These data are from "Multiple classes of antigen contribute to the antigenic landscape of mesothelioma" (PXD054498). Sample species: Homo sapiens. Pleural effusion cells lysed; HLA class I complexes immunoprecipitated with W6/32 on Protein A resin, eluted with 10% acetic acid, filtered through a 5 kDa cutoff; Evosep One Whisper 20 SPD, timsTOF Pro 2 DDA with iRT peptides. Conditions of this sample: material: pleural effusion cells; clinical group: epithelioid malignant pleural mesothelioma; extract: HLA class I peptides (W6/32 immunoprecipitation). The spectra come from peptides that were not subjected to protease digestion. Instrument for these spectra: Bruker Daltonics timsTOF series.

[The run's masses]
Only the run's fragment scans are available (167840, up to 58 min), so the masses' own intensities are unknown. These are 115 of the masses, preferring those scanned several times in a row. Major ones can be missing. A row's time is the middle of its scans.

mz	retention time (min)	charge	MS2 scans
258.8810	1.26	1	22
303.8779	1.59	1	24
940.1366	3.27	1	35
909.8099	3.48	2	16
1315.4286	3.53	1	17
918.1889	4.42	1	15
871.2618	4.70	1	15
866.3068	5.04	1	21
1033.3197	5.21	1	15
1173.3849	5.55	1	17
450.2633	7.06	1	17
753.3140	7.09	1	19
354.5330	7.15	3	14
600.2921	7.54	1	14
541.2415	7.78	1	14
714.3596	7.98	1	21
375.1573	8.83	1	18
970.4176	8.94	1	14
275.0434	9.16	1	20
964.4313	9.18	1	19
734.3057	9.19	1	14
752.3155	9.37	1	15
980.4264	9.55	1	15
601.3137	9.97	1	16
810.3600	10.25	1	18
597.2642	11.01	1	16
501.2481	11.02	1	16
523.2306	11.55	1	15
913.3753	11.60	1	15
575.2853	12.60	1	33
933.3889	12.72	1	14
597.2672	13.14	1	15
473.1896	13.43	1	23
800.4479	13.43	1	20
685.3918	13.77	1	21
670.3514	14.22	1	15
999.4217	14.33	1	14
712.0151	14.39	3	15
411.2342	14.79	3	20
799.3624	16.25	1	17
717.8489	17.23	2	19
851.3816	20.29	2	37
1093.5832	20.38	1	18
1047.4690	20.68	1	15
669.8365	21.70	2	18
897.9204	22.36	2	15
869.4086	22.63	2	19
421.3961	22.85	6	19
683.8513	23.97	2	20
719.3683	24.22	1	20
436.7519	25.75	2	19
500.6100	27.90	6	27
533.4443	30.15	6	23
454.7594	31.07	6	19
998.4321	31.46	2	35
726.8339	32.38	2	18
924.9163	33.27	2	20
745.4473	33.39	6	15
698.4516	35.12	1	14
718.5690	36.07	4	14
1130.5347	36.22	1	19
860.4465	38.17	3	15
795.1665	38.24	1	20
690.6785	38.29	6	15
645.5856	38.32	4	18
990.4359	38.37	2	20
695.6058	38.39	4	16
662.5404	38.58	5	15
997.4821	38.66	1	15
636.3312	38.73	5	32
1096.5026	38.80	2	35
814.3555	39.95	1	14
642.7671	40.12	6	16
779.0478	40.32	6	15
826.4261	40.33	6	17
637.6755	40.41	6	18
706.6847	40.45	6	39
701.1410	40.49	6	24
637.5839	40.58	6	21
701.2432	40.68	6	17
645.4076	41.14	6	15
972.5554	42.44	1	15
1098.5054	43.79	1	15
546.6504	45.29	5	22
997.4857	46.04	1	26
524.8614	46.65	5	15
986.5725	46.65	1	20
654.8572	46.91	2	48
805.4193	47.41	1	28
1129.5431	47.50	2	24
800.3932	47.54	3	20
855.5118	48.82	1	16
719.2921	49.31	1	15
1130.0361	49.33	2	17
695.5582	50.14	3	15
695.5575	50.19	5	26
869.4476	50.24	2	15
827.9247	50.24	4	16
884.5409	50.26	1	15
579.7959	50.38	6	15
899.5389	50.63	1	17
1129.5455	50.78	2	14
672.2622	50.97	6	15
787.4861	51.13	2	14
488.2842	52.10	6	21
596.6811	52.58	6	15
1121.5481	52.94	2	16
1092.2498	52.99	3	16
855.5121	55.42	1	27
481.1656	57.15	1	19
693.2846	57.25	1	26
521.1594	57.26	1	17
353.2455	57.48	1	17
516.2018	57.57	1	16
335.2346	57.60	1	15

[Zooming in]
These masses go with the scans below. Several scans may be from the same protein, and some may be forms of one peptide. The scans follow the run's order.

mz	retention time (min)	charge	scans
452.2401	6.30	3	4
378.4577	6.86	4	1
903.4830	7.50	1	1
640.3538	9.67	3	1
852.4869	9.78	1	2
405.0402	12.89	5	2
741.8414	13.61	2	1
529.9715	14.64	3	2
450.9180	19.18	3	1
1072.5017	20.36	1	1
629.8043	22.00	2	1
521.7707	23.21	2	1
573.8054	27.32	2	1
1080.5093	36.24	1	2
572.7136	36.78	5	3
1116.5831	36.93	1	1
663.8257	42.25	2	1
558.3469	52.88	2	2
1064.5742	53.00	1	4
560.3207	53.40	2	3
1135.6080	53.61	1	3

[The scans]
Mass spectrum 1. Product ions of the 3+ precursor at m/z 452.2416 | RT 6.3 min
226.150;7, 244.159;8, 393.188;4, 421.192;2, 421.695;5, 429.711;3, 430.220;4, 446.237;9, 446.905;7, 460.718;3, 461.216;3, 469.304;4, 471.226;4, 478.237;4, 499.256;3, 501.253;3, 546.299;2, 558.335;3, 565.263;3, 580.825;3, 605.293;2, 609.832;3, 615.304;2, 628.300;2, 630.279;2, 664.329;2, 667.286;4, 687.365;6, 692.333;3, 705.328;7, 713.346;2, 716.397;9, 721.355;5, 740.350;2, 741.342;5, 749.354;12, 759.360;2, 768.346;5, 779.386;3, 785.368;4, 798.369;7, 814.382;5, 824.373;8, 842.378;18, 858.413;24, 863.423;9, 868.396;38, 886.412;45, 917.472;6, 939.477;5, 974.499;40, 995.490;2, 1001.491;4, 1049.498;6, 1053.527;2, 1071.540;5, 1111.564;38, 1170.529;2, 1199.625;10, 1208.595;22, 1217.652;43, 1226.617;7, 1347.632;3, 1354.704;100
Proposed peptide: HGFREGTTPKPK [0.55]
Assignments: 226.15 = y2-H2O, 244.16 = y2, 393.19 = b7++, 446.24 = parent-H2O+++, 469.30 = y4, 580.83 = y10++, 667.29 = b6-NH3, 768.35 = b7-NH3, 785.37 = b7, 858.41 = a8, 868.40 = b8-H2O, 886.41 = b8, 1111.56 = b10, 1199.63 = y11-H2O, 1208.60 = b11, 1217.65 = y11, 1354.70 = parent

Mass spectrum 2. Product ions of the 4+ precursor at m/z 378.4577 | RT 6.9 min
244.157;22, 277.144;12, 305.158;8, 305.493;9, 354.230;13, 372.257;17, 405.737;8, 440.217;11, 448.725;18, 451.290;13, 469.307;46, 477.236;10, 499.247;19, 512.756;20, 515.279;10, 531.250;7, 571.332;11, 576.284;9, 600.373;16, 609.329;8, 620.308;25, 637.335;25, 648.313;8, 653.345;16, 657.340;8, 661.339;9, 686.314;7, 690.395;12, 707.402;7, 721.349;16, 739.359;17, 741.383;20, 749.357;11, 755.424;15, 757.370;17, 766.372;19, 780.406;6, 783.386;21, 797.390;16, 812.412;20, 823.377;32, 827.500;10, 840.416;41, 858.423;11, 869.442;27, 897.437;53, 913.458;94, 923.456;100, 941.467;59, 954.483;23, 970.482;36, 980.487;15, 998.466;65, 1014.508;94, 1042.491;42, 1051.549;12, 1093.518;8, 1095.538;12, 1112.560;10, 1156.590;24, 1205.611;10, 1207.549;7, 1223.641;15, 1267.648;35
Proposed peptide: RHGFREGTTPKPK [0.99]
Assignments: 244.16 = y2, 277.14 = b2-NH3, 372.26 = y3, 451.29 = y4-H2O, 469.31 = y4, 512.76 = b9-H2O++, 609.33 = y11++, 637.34 = b5-NH3, 766.37 = b6-NH3, 783.39 = b6, 812.41 = a7, 823.38 = b7-NH3, 840.42 = b7, 913.46 = a8, 923.46 = b8-H2O, 941.47 = b8, 1014.51 = a9, 1042.49 = b9, 1267.65 = b11

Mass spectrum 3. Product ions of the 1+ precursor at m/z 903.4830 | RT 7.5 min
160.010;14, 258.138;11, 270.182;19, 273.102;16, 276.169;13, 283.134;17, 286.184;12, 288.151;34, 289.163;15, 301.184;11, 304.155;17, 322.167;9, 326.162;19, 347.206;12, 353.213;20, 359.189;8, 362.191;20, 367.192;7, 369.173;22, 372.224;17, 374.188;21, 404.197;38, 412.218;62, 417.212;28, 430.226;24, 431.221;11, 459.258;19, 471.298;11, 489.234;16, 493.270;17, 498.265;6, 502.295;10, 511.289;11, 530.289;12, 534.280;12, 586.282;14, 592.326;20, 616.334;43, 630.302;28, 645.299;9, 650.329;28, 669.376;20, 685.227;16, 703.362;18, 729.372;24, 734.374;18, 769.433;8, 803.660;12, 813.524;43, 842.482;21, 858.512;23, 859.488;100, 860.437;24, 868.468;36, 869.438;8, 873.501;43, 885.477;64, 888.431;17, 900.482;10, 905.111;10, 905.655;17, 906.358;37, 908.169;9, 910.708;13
Proposed peptide: TVSAAVAER [0.99]
Assignments: 258.14 = VSA internal, 288.15 = b3, 304.16 = y2, 359.19 = b4, 412.22 = b5-H2O, 430.23 = b5, 511.29 = b6-H2O, 616.33 = y6, 703.36 = y7, 729.37 = b8, 885.48 = parent-H2O

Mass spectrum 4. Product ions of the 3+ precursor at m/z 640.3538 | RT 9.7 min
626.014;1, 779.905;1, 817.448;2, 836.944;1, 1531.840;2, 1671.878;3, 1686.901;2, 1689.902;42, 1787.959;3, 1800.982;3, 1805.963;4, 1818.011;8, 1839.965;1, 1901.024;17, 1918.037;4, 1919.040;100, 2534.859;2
Proposed peptide: TKGTSSFGKRRNKTHTL [0.90]
Assignments: 836.94 = y15-NH3++, 1531.84 = y13, 1671.88 = y15-H2O, 1686.90 = b15, 1689.90 = y15, 1787.96 = b16, 1800.98 = y16-NH3, 1818.01 = y16, 1919.04 = parent

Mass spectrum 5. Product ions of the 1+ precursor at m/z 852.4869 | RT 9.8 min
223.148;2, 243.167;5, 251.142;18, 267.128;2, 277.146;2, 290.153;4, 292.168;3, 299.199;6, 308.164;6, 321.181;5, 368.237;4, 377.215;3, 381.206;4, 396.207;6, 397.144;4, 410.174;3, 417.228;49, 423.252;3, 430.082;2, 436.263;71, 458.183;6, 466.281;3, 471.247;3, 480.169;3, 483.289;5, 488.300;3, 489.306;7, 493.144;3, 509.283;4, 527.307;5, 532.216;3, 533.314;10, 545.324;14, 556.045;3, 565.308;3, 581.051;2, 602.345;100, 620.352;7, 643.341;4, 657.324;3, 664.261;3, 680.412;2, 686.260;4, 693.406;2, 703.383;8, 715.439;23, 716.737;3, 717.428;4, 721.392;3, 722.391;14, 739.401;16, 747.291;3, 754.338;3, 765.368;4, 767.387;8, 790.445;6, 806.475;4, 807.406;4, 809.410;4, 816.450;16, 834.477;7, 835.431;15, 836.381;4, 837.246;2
Proposed peptide: HIGKPSTI [0.99]
Assignments: 223.15 = a2, 251.14 = b2, 308.16 = b3, 417.23 = y4, 436.26 = b4, 527.31 = y5-H2O, 533.31 = b5, 545.32 = y5, 602.35 = y6, 620.35 = b6, 693.41 = a7, 703.38 = b7-H2O, 715.44 = y7, 721.39 = b7, 834.48 = parent-H2O

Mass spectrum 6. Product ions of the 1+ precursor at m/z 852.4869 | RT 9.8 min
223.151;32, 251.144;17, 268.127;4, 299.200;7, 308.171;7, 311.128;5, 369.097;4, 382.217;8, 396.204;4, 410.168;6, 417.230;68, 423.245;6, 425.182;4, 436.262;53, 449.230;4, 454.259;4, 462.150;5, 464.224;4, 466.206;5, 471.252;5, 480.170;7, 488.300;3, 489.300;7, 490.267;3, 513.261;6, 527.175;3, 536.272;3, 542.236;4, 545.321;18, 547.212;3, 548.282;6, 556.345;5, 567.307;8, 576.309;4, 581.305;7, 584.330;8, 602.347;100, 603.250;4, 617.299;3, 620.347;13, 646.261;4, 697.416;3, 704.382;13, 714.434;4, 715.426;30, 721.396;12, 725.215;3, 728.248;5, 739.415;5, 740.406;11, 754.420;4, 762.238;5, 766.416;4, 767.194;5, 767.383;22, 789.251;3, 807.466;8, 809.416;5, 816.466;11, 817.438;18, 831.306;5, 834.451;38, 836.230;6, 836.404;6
Same precursor as scan 5 and at about the same time. The peaks in common include that scan's b3, b4, b6, b7, y4, y5, y6 and y7.
Proposed peptide: HIGKPSTI [0.99]
Assignments: 223.15 = a2, 251.14 = b2, 299.20 = IGK internal, 308.17 = b3, 417.23 = y4, 436.26 = b4, 545.32 = y5, 584.33 = y6-H2O, 602.35 = y6, 620.35 = b6, 697.42 = y7-H2O, 704.38 = b7-NH3, 715.43 = y7, 721.40 = b7

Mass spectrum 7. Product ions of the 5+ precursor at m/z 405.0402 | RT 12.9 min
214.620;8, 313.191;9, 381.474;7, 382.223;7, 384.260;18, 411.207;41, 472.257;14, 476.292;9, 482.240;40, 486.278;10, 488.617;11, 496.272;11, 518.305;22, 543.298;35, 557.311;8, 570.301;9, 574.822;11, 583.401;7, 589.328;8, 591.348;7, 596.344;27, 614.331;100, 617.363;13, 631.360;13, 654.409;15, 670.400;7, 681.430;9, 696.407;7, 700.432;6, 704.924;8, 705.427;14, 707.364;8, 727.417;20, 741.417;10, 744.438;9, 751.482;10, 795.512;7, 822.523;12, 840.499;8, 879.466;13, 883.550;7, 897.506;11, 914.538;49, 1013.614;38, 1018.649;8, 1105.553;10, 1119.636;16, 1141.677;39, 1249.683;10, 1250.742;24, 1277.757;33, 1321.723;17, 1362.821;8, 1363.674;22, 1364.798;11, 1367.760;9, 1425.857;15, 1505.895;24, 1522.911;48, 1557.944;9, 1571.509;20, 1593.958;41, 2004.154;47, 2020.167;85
Proposed peptide: RRDAPAGRKVGLIAARRTG [0.90]
Assignments: 214.62 = b3++, 382.22 = PAGR internal, 411.21 = b3-NH3, 472.26 = y4-NH3, 482.24 = b4-NH3, 496.27 = b9-NH3++, 543.30 = y5-NH3, 614.33 = y6-NH3, 631.36 = y6, 704.92 = y14-NH3++, 705.43 = y14-NH3++ isotope, 707.36 = b7-NH3, 727.42 = y7-NH3, 744.44 = y7, 840.50 = y8-NH3, 897.51 = y9-NH3, 914.54 = y9, 1013.61 = y10, 1141.68 = y11, 1277.76 = b12, 1425.86 = y14, 1505.90 = y15-NH3, 1522.91 = y15, 1593.96 = y16

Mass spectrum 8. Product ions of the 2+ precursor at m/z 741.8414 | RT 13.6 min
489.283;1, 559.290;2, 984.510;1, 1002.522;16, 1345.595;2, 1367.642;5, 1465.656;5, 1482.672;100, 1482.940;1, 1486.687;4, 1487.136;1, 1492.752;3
Proposed peptide: DSYDPISTDASRR [0.85]
Assignments: 489.28 = y4, 559.29 = y10++, 984.51 = y9-H2O, 1002.52 = y9, 1367.64 = y12, 1482.67 = parent

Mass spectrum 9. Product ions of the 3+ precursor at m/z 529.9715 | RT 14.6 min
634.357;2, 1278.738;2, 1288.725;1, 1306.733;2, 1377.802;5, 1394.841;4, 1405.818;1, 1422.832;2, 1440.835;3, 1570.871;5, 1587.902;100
Proposed peptide: GRVIRGQRKGAGSVF [0.60]
Assignments: 1306.73 = b13-NH3, 1394.84 = a14, 1405.82 = b14-NH3, 1422.83 = b14, 1587.90 = parent

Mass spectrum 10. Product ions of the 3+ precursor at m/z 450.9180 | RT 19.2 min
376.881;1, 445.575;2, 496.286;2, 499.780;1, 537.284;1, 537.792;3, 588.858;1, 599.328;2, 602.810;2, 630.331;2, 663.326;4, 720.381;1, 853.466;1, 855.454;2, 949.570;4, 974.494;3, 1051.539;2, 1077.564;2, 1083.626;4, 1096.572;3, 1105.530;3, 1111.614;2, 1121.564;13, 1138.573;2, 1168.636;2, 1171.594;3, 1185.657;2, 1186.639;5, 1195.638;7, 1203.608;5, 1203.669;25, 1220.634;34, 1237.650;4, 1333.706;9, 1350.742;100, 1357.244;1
Proposed peptide: IVYRRFRHGF [0.99]
Assignments: 663.33 = y5, 1111.61 = b8-NH3, 1121.56 = y8-NH3, 1138.57 = y8, 1168.64 = b9-NH3, 1185.66 = b9, 1220.63 = y9-NH3, 1237.65 = y9, 1350.74 = parent

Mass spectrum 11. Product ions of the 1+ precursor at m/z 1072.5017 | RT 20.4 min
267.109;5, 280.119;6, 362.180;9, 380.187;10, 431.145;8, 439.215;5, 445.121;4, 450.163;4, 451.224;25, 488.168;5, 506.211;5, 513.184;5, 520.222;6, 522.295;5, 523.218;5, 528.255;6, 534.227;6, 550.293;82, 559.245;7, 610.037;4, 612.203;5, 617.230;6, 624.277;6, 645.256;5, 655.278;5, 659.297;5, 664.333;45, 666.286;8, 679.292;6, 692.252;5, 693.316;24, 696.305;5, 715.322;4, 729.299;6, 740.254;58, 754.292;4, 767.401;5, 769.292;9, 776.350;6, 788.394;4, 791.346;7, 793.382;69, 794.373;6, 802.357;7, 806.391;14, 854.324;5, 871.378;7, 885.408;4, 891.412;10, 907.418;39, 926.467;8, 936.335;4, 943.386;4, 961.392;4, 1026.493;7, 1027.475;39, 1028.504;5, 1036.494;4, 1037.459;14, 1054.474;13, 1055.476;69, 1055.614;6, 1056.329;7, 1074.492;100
Proposed peptide: HEIAVNENF [0.99]
Assignments: 267.11 = b2, 280.12 = y2, 380.19 = b3, 451.22 = b4, 522.30 = a5, 523.22 = y4, 550.29 = b5, 664.33 = b6, 693.32 = y6, 776.35 = b7-NH3, 788.39 = y7-H2O, 793.38 = b7, 794.37 = b7 isotope, 806.39 = y7, 907.42 = b8, 1054.47 = parent-H2O, 1055.48 = parent-NH3

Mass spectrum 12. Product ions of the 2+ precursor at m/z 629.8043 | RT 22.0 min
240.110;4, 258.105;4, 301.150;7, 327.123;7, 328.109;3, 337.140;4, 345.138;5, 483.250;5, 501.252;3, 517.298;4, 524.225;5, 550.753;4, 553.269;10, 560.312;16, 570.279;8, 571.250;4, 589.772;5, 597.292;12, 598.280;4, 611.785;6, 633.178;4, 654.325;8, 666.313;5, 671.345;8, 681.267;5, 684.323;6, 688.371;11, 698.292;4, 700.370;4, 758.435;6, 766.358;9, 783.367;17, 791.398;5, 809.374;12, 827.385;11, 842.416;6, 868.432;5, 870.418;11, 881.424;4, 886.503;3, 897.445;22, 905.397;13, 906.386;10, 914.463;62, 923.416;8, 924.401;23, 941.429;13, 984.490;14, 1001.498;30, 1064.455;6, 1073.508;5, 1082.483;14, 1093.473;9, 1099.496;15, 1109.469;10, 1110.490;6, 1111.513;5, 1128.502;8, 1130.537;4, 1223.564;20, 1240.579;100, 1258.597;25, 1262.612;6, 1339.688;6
Proposed peptide: QESPEQKNWL [0.99]
Assignments: 258.11 = b2, 327.12 = b3-H2O, 328.11 = b3-NH3, 345.14 = b3, 483.25 = PEQK internal, 501.25 = y8++, 560.31 = y4, 597.29 = PEQKN internal, 671.35 = y5-NH3, 681.27 = b6-H2O, 688.37 = y5, 783.37 = PEQKNW internal, 809.37 = b7-H2O, 827.39 = b7, 897.45 = y7-NH3, 914.46 = y7, 923.42 = b8-H2O, 924.40 = b8-NH3, 941.43 = b8, 1001.50 = y8, 1110.49 = b9-NH3, 1130.54 = y9, 1258.60 = parent

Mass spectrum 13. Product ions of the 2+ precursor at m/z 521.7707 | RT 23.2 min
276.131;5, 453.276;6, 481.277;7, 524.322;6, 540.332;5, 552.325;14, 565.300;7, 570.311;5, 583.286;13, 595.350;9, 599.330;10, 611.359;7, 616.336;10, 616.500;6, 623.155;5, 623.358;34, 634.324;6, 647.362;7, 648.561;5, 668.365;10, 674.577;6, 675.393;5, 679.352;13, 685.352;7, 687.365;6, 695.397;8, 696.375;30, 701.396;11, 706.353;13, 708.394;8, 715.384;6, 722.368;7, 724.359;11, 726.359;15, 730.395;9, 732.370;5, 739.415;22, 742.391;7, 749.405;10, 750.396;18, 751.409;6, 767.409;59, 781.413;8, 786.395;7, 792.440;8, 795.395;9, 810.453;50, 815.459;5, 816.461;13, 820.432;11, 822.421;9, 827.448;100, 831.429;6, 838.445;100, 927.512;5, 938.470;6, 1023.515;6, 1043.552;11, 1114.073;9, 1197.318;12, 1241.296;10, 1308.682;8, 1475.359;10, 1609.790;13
Proposed peptide: NTPRNLAAW [0.99]
Assignments: 276.13 = y2, 481.28 = PRNL internal, 552.33 = PRNLA internal, 583.29 = b5, 623.36 = PRNLAA internal, 679.35 = b6-NH3, 696.38 = b6, 730.40 = y6, 739.42 = a7, 749.41 = b7-H2O, 750.40 = b7-NH3, 751.41 = b7-NH3 isotope, 767.41 = b7, 810.45 = a8, 820.43 = b8-H2O, 827.45 = y7, 838.45 = b8

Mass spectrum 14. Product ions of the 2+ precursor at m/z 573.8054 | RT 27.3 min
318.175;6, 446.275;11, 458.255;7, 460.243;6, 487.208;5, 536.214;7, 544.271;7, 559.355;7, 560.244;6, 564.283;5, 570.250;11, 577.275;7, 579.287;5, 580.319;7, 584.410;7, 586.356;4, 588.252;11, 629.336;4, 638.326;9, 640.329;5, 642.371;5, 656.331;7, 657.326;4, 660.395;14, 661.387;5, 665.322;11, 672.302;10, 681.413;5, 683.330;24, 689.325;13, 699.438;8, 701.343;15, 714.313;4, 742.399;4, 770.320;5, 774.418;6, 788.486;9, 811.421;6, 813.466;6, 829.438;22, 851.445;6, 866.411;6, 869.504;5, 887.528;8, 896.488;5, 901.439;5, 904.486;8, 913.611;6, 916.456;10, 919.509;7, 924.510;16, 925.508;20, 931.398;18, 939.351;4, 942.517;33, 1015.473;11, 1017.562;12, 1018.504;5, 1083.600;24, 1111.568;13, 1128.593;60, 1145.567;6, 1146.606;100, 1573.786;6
Proposed peptide: ENDKTIKLW [0.99]
Assignments: 318.18 = y2, 446.28 = y3, 458.26 = DKTI internal, 487.21 = b4, 559.36 = y4, 570.25 = b5-H2O, 588.25 = b5, 642.37 = y5-H2O, 660.40 = y5, 661.39 = y5 isotope, 683.33 = b6-H2O, 701.34 = b6, 788.49 = y6, 811.42 = b7-H2O, 829.44 = b7, 924.51 = b8-H2O, 925.51 = b8-NH3, 942.52 = b8, 1017.56 = y8, 1146.61 = parent

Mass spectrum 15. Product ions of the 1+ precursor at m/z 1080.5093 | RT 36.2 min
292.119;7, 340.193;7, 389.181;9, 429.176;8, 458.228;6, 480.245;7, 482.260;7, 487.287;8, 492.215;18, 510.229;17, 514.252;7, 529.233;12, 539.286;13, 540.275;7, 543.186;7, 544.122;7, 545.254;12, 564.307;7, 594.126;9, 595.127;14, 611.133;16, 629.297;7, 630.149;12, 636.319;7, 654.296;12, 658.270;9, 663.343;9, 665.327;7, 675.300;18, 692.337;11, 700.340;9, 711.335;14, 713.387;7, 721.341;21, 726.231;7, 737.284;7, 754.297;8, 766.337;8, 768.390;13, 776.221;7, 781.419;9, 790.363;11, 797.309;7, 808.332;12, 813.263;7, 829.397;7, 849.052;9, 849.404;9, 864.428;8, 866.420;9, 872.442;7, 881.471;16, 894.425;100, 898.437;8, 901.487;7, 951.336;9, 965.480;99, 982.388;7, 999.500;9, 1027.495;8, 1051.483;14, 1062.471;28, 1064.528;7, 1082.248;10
Proposed peptide: DVRSSFPSW [0.95]
Assignments: 292.12 = y2, 389.18 = y3, 458.23 = b4, 545.25 = b5, 675.30 = b6-NH3, 692.34 = b6, 849.40 = y7-NH3, 866.42 = y7, 965.48 = y8, 1062.47 = parent-H2O

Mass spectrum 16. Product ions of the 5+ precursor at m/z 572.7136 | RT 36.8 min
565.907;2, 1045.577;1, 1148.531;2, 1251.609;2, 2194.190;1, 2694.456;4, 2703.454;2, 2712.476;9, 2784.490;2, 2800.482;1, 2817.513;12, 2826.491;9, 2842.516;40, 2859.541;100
Proposed peptide: RNTTGTGRMRHLKIVYRRFRHGF [0.60]
Assignments: 1251.61 = b11-NH3, 2694.46 = b22, 2703.45 = y22, 2859.54 = parent

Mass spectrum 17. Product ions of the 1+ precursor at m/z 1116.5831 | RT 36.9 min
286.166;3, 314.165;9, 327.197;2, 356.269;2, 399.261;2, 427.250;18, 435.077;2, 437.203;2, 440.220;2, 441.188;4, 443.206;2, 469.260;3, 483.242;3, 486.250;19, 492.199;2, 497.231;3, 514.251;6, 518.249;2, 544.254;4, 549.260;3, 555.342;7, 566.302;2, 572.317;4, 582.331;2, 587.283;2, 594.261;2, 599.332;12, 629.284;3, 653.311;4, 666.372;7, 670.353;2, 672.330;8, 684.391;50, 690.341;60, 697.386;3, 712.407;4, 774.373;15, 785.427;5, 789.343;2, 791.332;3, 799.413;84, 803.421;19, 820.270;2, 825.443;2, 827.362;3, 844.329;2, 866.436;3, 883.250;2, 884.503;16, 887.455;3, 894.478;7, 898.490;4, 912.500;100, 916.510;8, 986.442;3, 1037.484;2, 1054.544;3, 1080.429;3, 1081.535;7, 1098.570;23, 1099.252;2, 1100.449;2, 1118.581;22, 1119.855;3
Proposed peptide: AEIIKEDLW [0.99]
Assignments: 286.17 = a3, 314.17 = b3, 399.26 = a4, 427.25 = b4, 486.25 = IKED internal, 555.34 = b5, 666.37 = b6-H2O, 672.33 = y5-H2O, 684.39 = b6, 690.34 = y5, 785.43 = y6-H2O, 799.41 = b7, 803.42 = y6, 884.50 = a8, 894.48 = b8-H2O, 898.49 = y7-H2O, 912.50 = b8, 916.51 = y7, 1098.57 = parent-H2O

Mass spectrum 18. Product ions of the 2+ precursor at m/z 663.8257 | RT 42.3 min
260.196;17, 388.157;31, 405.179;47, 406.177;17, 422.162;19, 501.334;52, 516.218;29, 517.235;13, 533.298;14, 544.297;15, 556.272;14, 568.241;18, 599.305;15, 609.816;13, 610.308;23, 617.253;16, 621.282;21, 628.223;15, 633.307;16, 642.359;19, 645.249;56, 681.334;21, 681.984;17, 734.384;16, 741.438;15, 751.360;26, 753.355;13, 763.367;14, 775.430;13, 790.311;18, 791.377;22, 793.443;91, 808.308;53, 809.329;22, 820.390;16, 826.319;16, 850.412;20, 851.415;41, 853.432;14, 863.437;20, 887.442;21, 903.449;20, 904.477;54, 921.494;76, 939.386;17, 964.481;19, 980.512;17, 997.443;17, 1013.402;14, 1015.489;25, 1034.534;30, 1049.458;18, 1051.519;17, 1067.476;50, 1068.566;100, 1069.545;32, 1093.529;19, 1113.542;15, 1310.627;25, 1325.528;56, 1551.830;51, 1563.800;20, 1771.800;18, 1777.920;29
Proposed peptide: EEFQEYLQKL [0.99]
Assignments: 260.20 = y2, 388.16 = b3-H2O, 405.18 = EFQ internal, 406.18 = EFQ internal isotope, 501.33 = y4, 516.22 = b4-H2O, 533.30 = YLQK internal, 568.24 = FQEY internal, 599.31 = y9++, 645.25 = b5-H2O, 775.43 = y6-H2O, 793.44 = y6, 808.31 = b6-H2O, 826.32 = b6, 904.48 = y7-NH3, 921.49 = y7, 939.39 = b7, 1049.46 = b8-H2O, 1051.52 = y8-NH3, 1067.48 = b8, 1068.57 = y8

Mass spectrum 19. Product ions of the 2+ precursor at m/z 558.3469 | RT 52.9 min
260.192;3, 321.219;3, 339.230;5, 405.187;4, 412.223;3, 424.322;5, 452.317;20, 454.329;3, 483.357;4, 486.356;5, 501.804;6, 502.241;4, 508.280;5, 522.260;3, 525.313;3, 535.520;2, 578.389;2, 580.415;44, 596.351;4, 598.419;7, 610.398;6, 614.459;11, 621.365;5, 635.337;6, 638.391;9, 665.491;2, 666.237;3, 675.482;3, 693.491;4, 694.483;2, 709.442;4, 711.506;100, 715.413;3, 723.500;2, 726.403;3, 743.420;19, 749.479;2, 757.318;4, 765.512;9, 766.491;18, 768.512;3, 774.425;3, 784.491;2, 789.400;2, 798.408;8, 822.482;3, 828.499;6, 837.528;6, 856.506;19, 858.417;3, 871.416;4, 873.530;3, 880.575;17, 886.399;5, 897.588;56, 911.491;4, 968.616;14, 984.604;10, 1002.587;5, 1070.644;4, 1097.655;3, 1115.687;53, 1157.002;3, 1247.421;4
Proposed peptide: FAWPKILKI [0.99]
Assignments: 260.19 = y2, 405.19 = b3, 452.32 = PKIL internal, 483.36 = KILK internal, 486.36 = y4, 502.24 = b4, 525.31 = WPKI internal, 580.42 = PKILK internal, 614.46 = y5, 694.48 = y6-NH3, 711.51 = y6, 715.41 = a6, 726.40 = b6-NH3, 743.42 = b6, 828.50 = a7, 856.51 = b7, 880.58 = y7-NH3, 897.59 = y7, 968.62 = y8, 984.60 = b8, 1115.69 = parent

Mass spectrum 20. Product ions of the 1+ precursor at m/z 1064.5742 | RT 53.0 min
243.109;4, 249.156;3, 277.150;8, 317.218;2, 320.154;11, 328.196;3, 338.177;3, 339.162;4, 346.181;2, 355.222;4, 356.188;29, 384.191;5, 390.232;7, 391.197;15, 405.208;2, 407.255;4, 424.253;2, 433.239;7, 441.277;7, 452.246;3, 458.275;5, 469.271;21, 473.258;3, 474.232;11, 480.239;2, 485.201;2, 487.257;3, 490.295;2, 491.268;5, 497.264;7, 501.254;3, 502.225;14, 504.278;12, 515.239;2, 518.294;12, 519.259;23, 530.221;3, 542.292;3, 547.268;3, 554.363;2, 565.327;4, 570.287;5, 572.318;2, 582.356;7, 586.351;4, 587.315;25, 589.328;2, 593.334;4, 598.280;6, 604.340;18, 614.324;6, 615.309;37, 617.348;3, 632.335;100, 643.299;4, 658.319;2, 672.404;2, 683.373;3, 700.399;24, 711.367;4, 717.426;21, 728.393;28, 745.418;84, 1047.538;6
Proposed peptide: YIIQNIPGF [0.99]
Assignments: 243.11 = QN internal, 249.16 = a2, 277.15 = b2, 320.15 = y3, 356.19 = IQN internal, 390.23 = b3, 433.24 = y4, 469.27 = IIQN internal, 490.30 = a4, 501.25 = b4-NH3, 518.29 = b4, 547.27 = y5, 604.34 = a5, 614.32 = b5-H2O, 615.31 = b5-NH3, 632.34 = b5, 658.32 = y6-NH3, 717.43 = a6, 728.39 = b6-NH3, 745.42 = b6, 1047.54 = parent-NH3

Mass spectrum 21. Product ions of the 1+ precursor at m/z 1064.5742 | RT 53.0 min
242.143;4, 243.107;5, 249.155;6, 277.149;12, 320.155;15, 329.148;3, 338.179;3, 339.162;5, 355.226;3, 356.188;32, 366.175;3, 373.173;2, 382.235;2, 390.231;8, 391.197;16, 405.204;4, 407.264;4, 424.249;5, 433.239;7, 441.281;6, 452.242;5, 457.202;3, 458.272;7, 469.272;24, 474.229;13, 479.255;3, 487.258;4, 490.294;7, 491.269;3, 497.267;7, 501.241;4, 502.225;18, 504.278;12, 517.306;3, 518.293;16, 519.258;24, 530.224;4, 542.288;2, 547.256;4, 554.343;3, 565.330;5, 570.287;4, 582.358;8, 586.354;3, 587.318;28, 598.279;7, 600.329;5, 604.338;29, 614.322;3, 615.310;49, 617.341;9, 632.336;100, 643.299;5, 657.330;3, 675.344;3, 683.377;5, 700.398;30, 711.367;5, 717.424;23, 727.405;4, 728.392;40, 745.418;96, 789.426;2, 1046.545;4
The same precursor as scan 20 and at about the same time. Shared peaks include scan 20's b2, b3, b4, b5, b6, y3 and y4.
Proposed peptide: YIIQNIPGF [0.99]
Assignments: 242.14 = IQ internal, 243.11 = QN internal, 249.16 = a2, 277.15 = b2, 320.16 = y3, 355.23 = IIQ internal, 356.19 = IQN internal, 390.23 = b3, 433.24 = y4, 469.27 = IIQN internal, 490.29 = a4, 518.29 = b4, 604.34 = a5, 614.32 = b5-H2O, 615.31 = b5-NH3, 632.34 = b5, 675.34 = y6, 717.42 = a6, 727.41 = b6-H2O, 728.39 = b6-NH3, 745.42 = b6, 1046.55 = parent-H2O

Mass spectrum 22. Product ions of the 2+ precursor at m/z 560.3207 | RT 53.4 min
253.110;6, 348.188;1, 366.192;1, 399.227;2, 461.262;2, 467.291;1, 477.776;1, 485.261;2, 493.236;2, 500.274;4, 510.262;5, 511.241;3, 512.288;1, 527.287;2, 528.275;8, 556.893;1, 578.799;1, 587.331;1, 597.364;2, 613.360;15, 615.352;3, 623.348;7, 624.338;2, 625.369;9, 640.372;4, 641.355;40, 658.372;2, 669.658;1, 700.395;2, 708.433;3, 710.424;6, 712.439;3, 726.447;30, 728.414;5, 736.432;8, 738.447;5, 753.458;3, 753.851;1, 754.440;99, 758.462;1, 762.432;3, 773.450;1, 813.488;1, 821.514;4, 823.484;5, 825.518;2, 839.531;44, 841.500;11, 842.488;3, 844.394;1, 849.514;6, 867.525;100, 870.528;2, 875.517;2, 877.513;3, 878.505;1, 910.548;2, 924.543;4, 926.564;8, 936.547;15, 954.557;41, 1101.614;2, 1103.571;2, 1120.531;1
Proposed peptide: EIREILLSF [0.99]
Assignments: 253.11 = y2, 348.19 = y3-H2O, 366.19 = y3, 399.23 = b3, 461.26 = y4-H2O, 477.78 = b8++, 500.27 = a4, 510.26 = b4-H2O, 511.24 = b4-NH3, 528.28 = b4, 613.36 = a5, 623.35 = b5-H2O, 624.34 = b5-NH3, 641.36 = b5, 726.45 = a6, 736.43 = b6-H2O, 754.44 = b6, 839.53 = a7, 849.51 = b7-H2O, 867.53 = b7, 877.51 = y7, 878.51 = y7 isotope, 926.56 = a8, 936.55 = b8-H2O, 954.56 = b8

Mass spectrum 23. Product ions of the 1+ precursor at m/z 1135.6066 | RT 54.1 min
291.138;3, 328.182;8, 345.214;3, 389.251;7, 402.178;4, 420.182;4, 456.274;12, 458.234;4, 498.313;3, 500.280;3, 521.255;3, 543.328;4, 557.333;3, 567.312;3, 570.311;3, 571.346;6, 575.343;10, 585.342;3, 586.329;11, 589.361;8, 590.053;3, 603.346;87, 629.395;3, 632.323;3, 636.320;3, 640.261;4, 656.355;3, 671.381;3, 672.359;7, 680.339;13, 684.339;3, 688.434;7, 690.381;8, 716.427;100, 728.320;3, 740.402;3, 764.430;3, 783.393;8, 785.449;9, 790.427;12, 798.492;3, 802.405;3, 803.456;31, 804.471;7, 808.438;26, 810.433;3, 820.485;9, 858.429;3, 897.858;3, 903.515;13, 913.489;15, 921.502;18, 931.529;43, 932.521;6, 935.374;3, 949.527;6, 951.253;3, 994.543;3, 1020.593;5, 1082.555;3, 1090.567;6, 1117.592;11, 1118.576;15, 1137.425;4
Proposed peptide: DVLKFISQW [0.99]
Assignments: 328.18 = b3, 389.25 = LKF internal, 402.18 = y3-H2O, 420.18 = y3, 456.27 = b4, 575.34 = a5, 585.34 = b5-H2O, 586.33 = b5-NH3, 603.35 = b5, 680.34 = y5, 688.43 = a6, 716.43 = b6, 785.45 = b7-H2O, 790.43 = y6-H2O, 803.46 = b7, 804.47 = b7 isotope, 808.44 = y6, 903.52 = y7-H2O, 913.49 = b8-H2O, 921.50 = y7, 931.53 = b8, 932.52 = b8 isotope, 1020.59 = y8, 1117.59 = parent-H2O, 1118.58 = parent-NH3

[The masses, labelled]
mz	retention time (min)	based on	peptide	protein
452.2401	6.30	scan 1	HGFREGTTPKPK (uncertain)	RPL37, if the peptide is right
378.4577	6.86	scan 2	RHGFREGTTPKPK	RPL37
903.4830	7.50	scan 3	TVSAAVAER	TSPYL1
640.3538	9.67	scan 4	TKGTSSFGKRRNKTHTL	RPL37
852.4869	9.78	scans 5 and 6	HIGKPSTI	RPL8
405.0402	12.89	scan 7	RRDAPAGRKVGLIAARRTG	RPL8
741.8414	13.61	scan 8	DSYDPISTDASRR	GLI3 (or a close relative)
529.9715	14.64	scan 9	GRVIRGQRKGAGSVF (uncertain)	RPL8, if the peptide is right
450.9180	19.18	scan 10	IVYRRFRHGF	RPL37
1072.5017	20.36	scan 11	HEIAVNENF	TCP11L2
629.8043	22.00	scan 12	QESPEQKNWL	EPB41L2
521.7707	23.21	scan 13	NTPRNLAAW	SNX14
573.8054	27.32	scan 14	ENDKTIKLW	WDR5B (or a close relative)
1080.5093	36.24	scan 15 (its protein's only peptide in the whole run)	DVRSSFPSW	CTC1 (rests on one peptide)
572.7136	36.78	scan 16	RNTTGTGRMRHLKIVYRRFRHGF (uncertain)	RPL37, if the peptide is right
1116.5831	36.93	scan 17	AEIIKEDLW	TSPYL1
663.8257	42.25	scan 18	EEFQEYLQKL	SNX14
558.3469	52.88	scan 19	FAWPKILKI	EPB41L2 (or a close relative)
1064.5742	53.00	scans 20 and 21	YIIQNIPGF	TSPYL1
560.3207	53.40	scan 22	EIREILLSF	TCP11L2
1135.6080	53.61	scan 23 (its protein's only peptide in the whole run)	DVLKFISQW	IFT172 (rests on one peptide)

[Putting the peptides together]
- Scans 2, 4 and 10: 3 peptides of Large ribosomal subunit protein eL37 (RPL37, P61927). These scans cover residues 2-18 and 69-87 of its 97 residues. Scans 1 and 16 may belong here too.
- Scans 3, 17, 20 and 21: 3 peptides of Testis-specific Y-encoded-like protein 1 (TSPYL1, Q9H0U9). These scans cover residues 162-170, 270-278 and 393-401 of its 437 residues.
- Scans 5, 6 and 7: 2 peptides of Large ribosomal subunit protein uL2 (RPL8, P62917). These scans cover residues 218-244 of its 257 residues. Scan 9 may belong here too.
- Scans 11 and 22: 2 peptides of T-complex protein 11-like protein 2 (TCP11L2, Q8N4U5). These scans cover residues 79-87 and 135-143 of its 519 residues.
- Scans 12 and 19: 2 peptides of Band 4.1-like protein 2 (EPB41L2, O43491). These scans cover residues 264-273 and 440-448 of its 1005 residues. 1 of the peptides could also come from a close relative.
- Scans 13 and 18: 2 peptides of Sorting nexin-14 (SNX14, Q9Y5W7). These scans cover residues 557-565 and 658-667 of its 946 residues.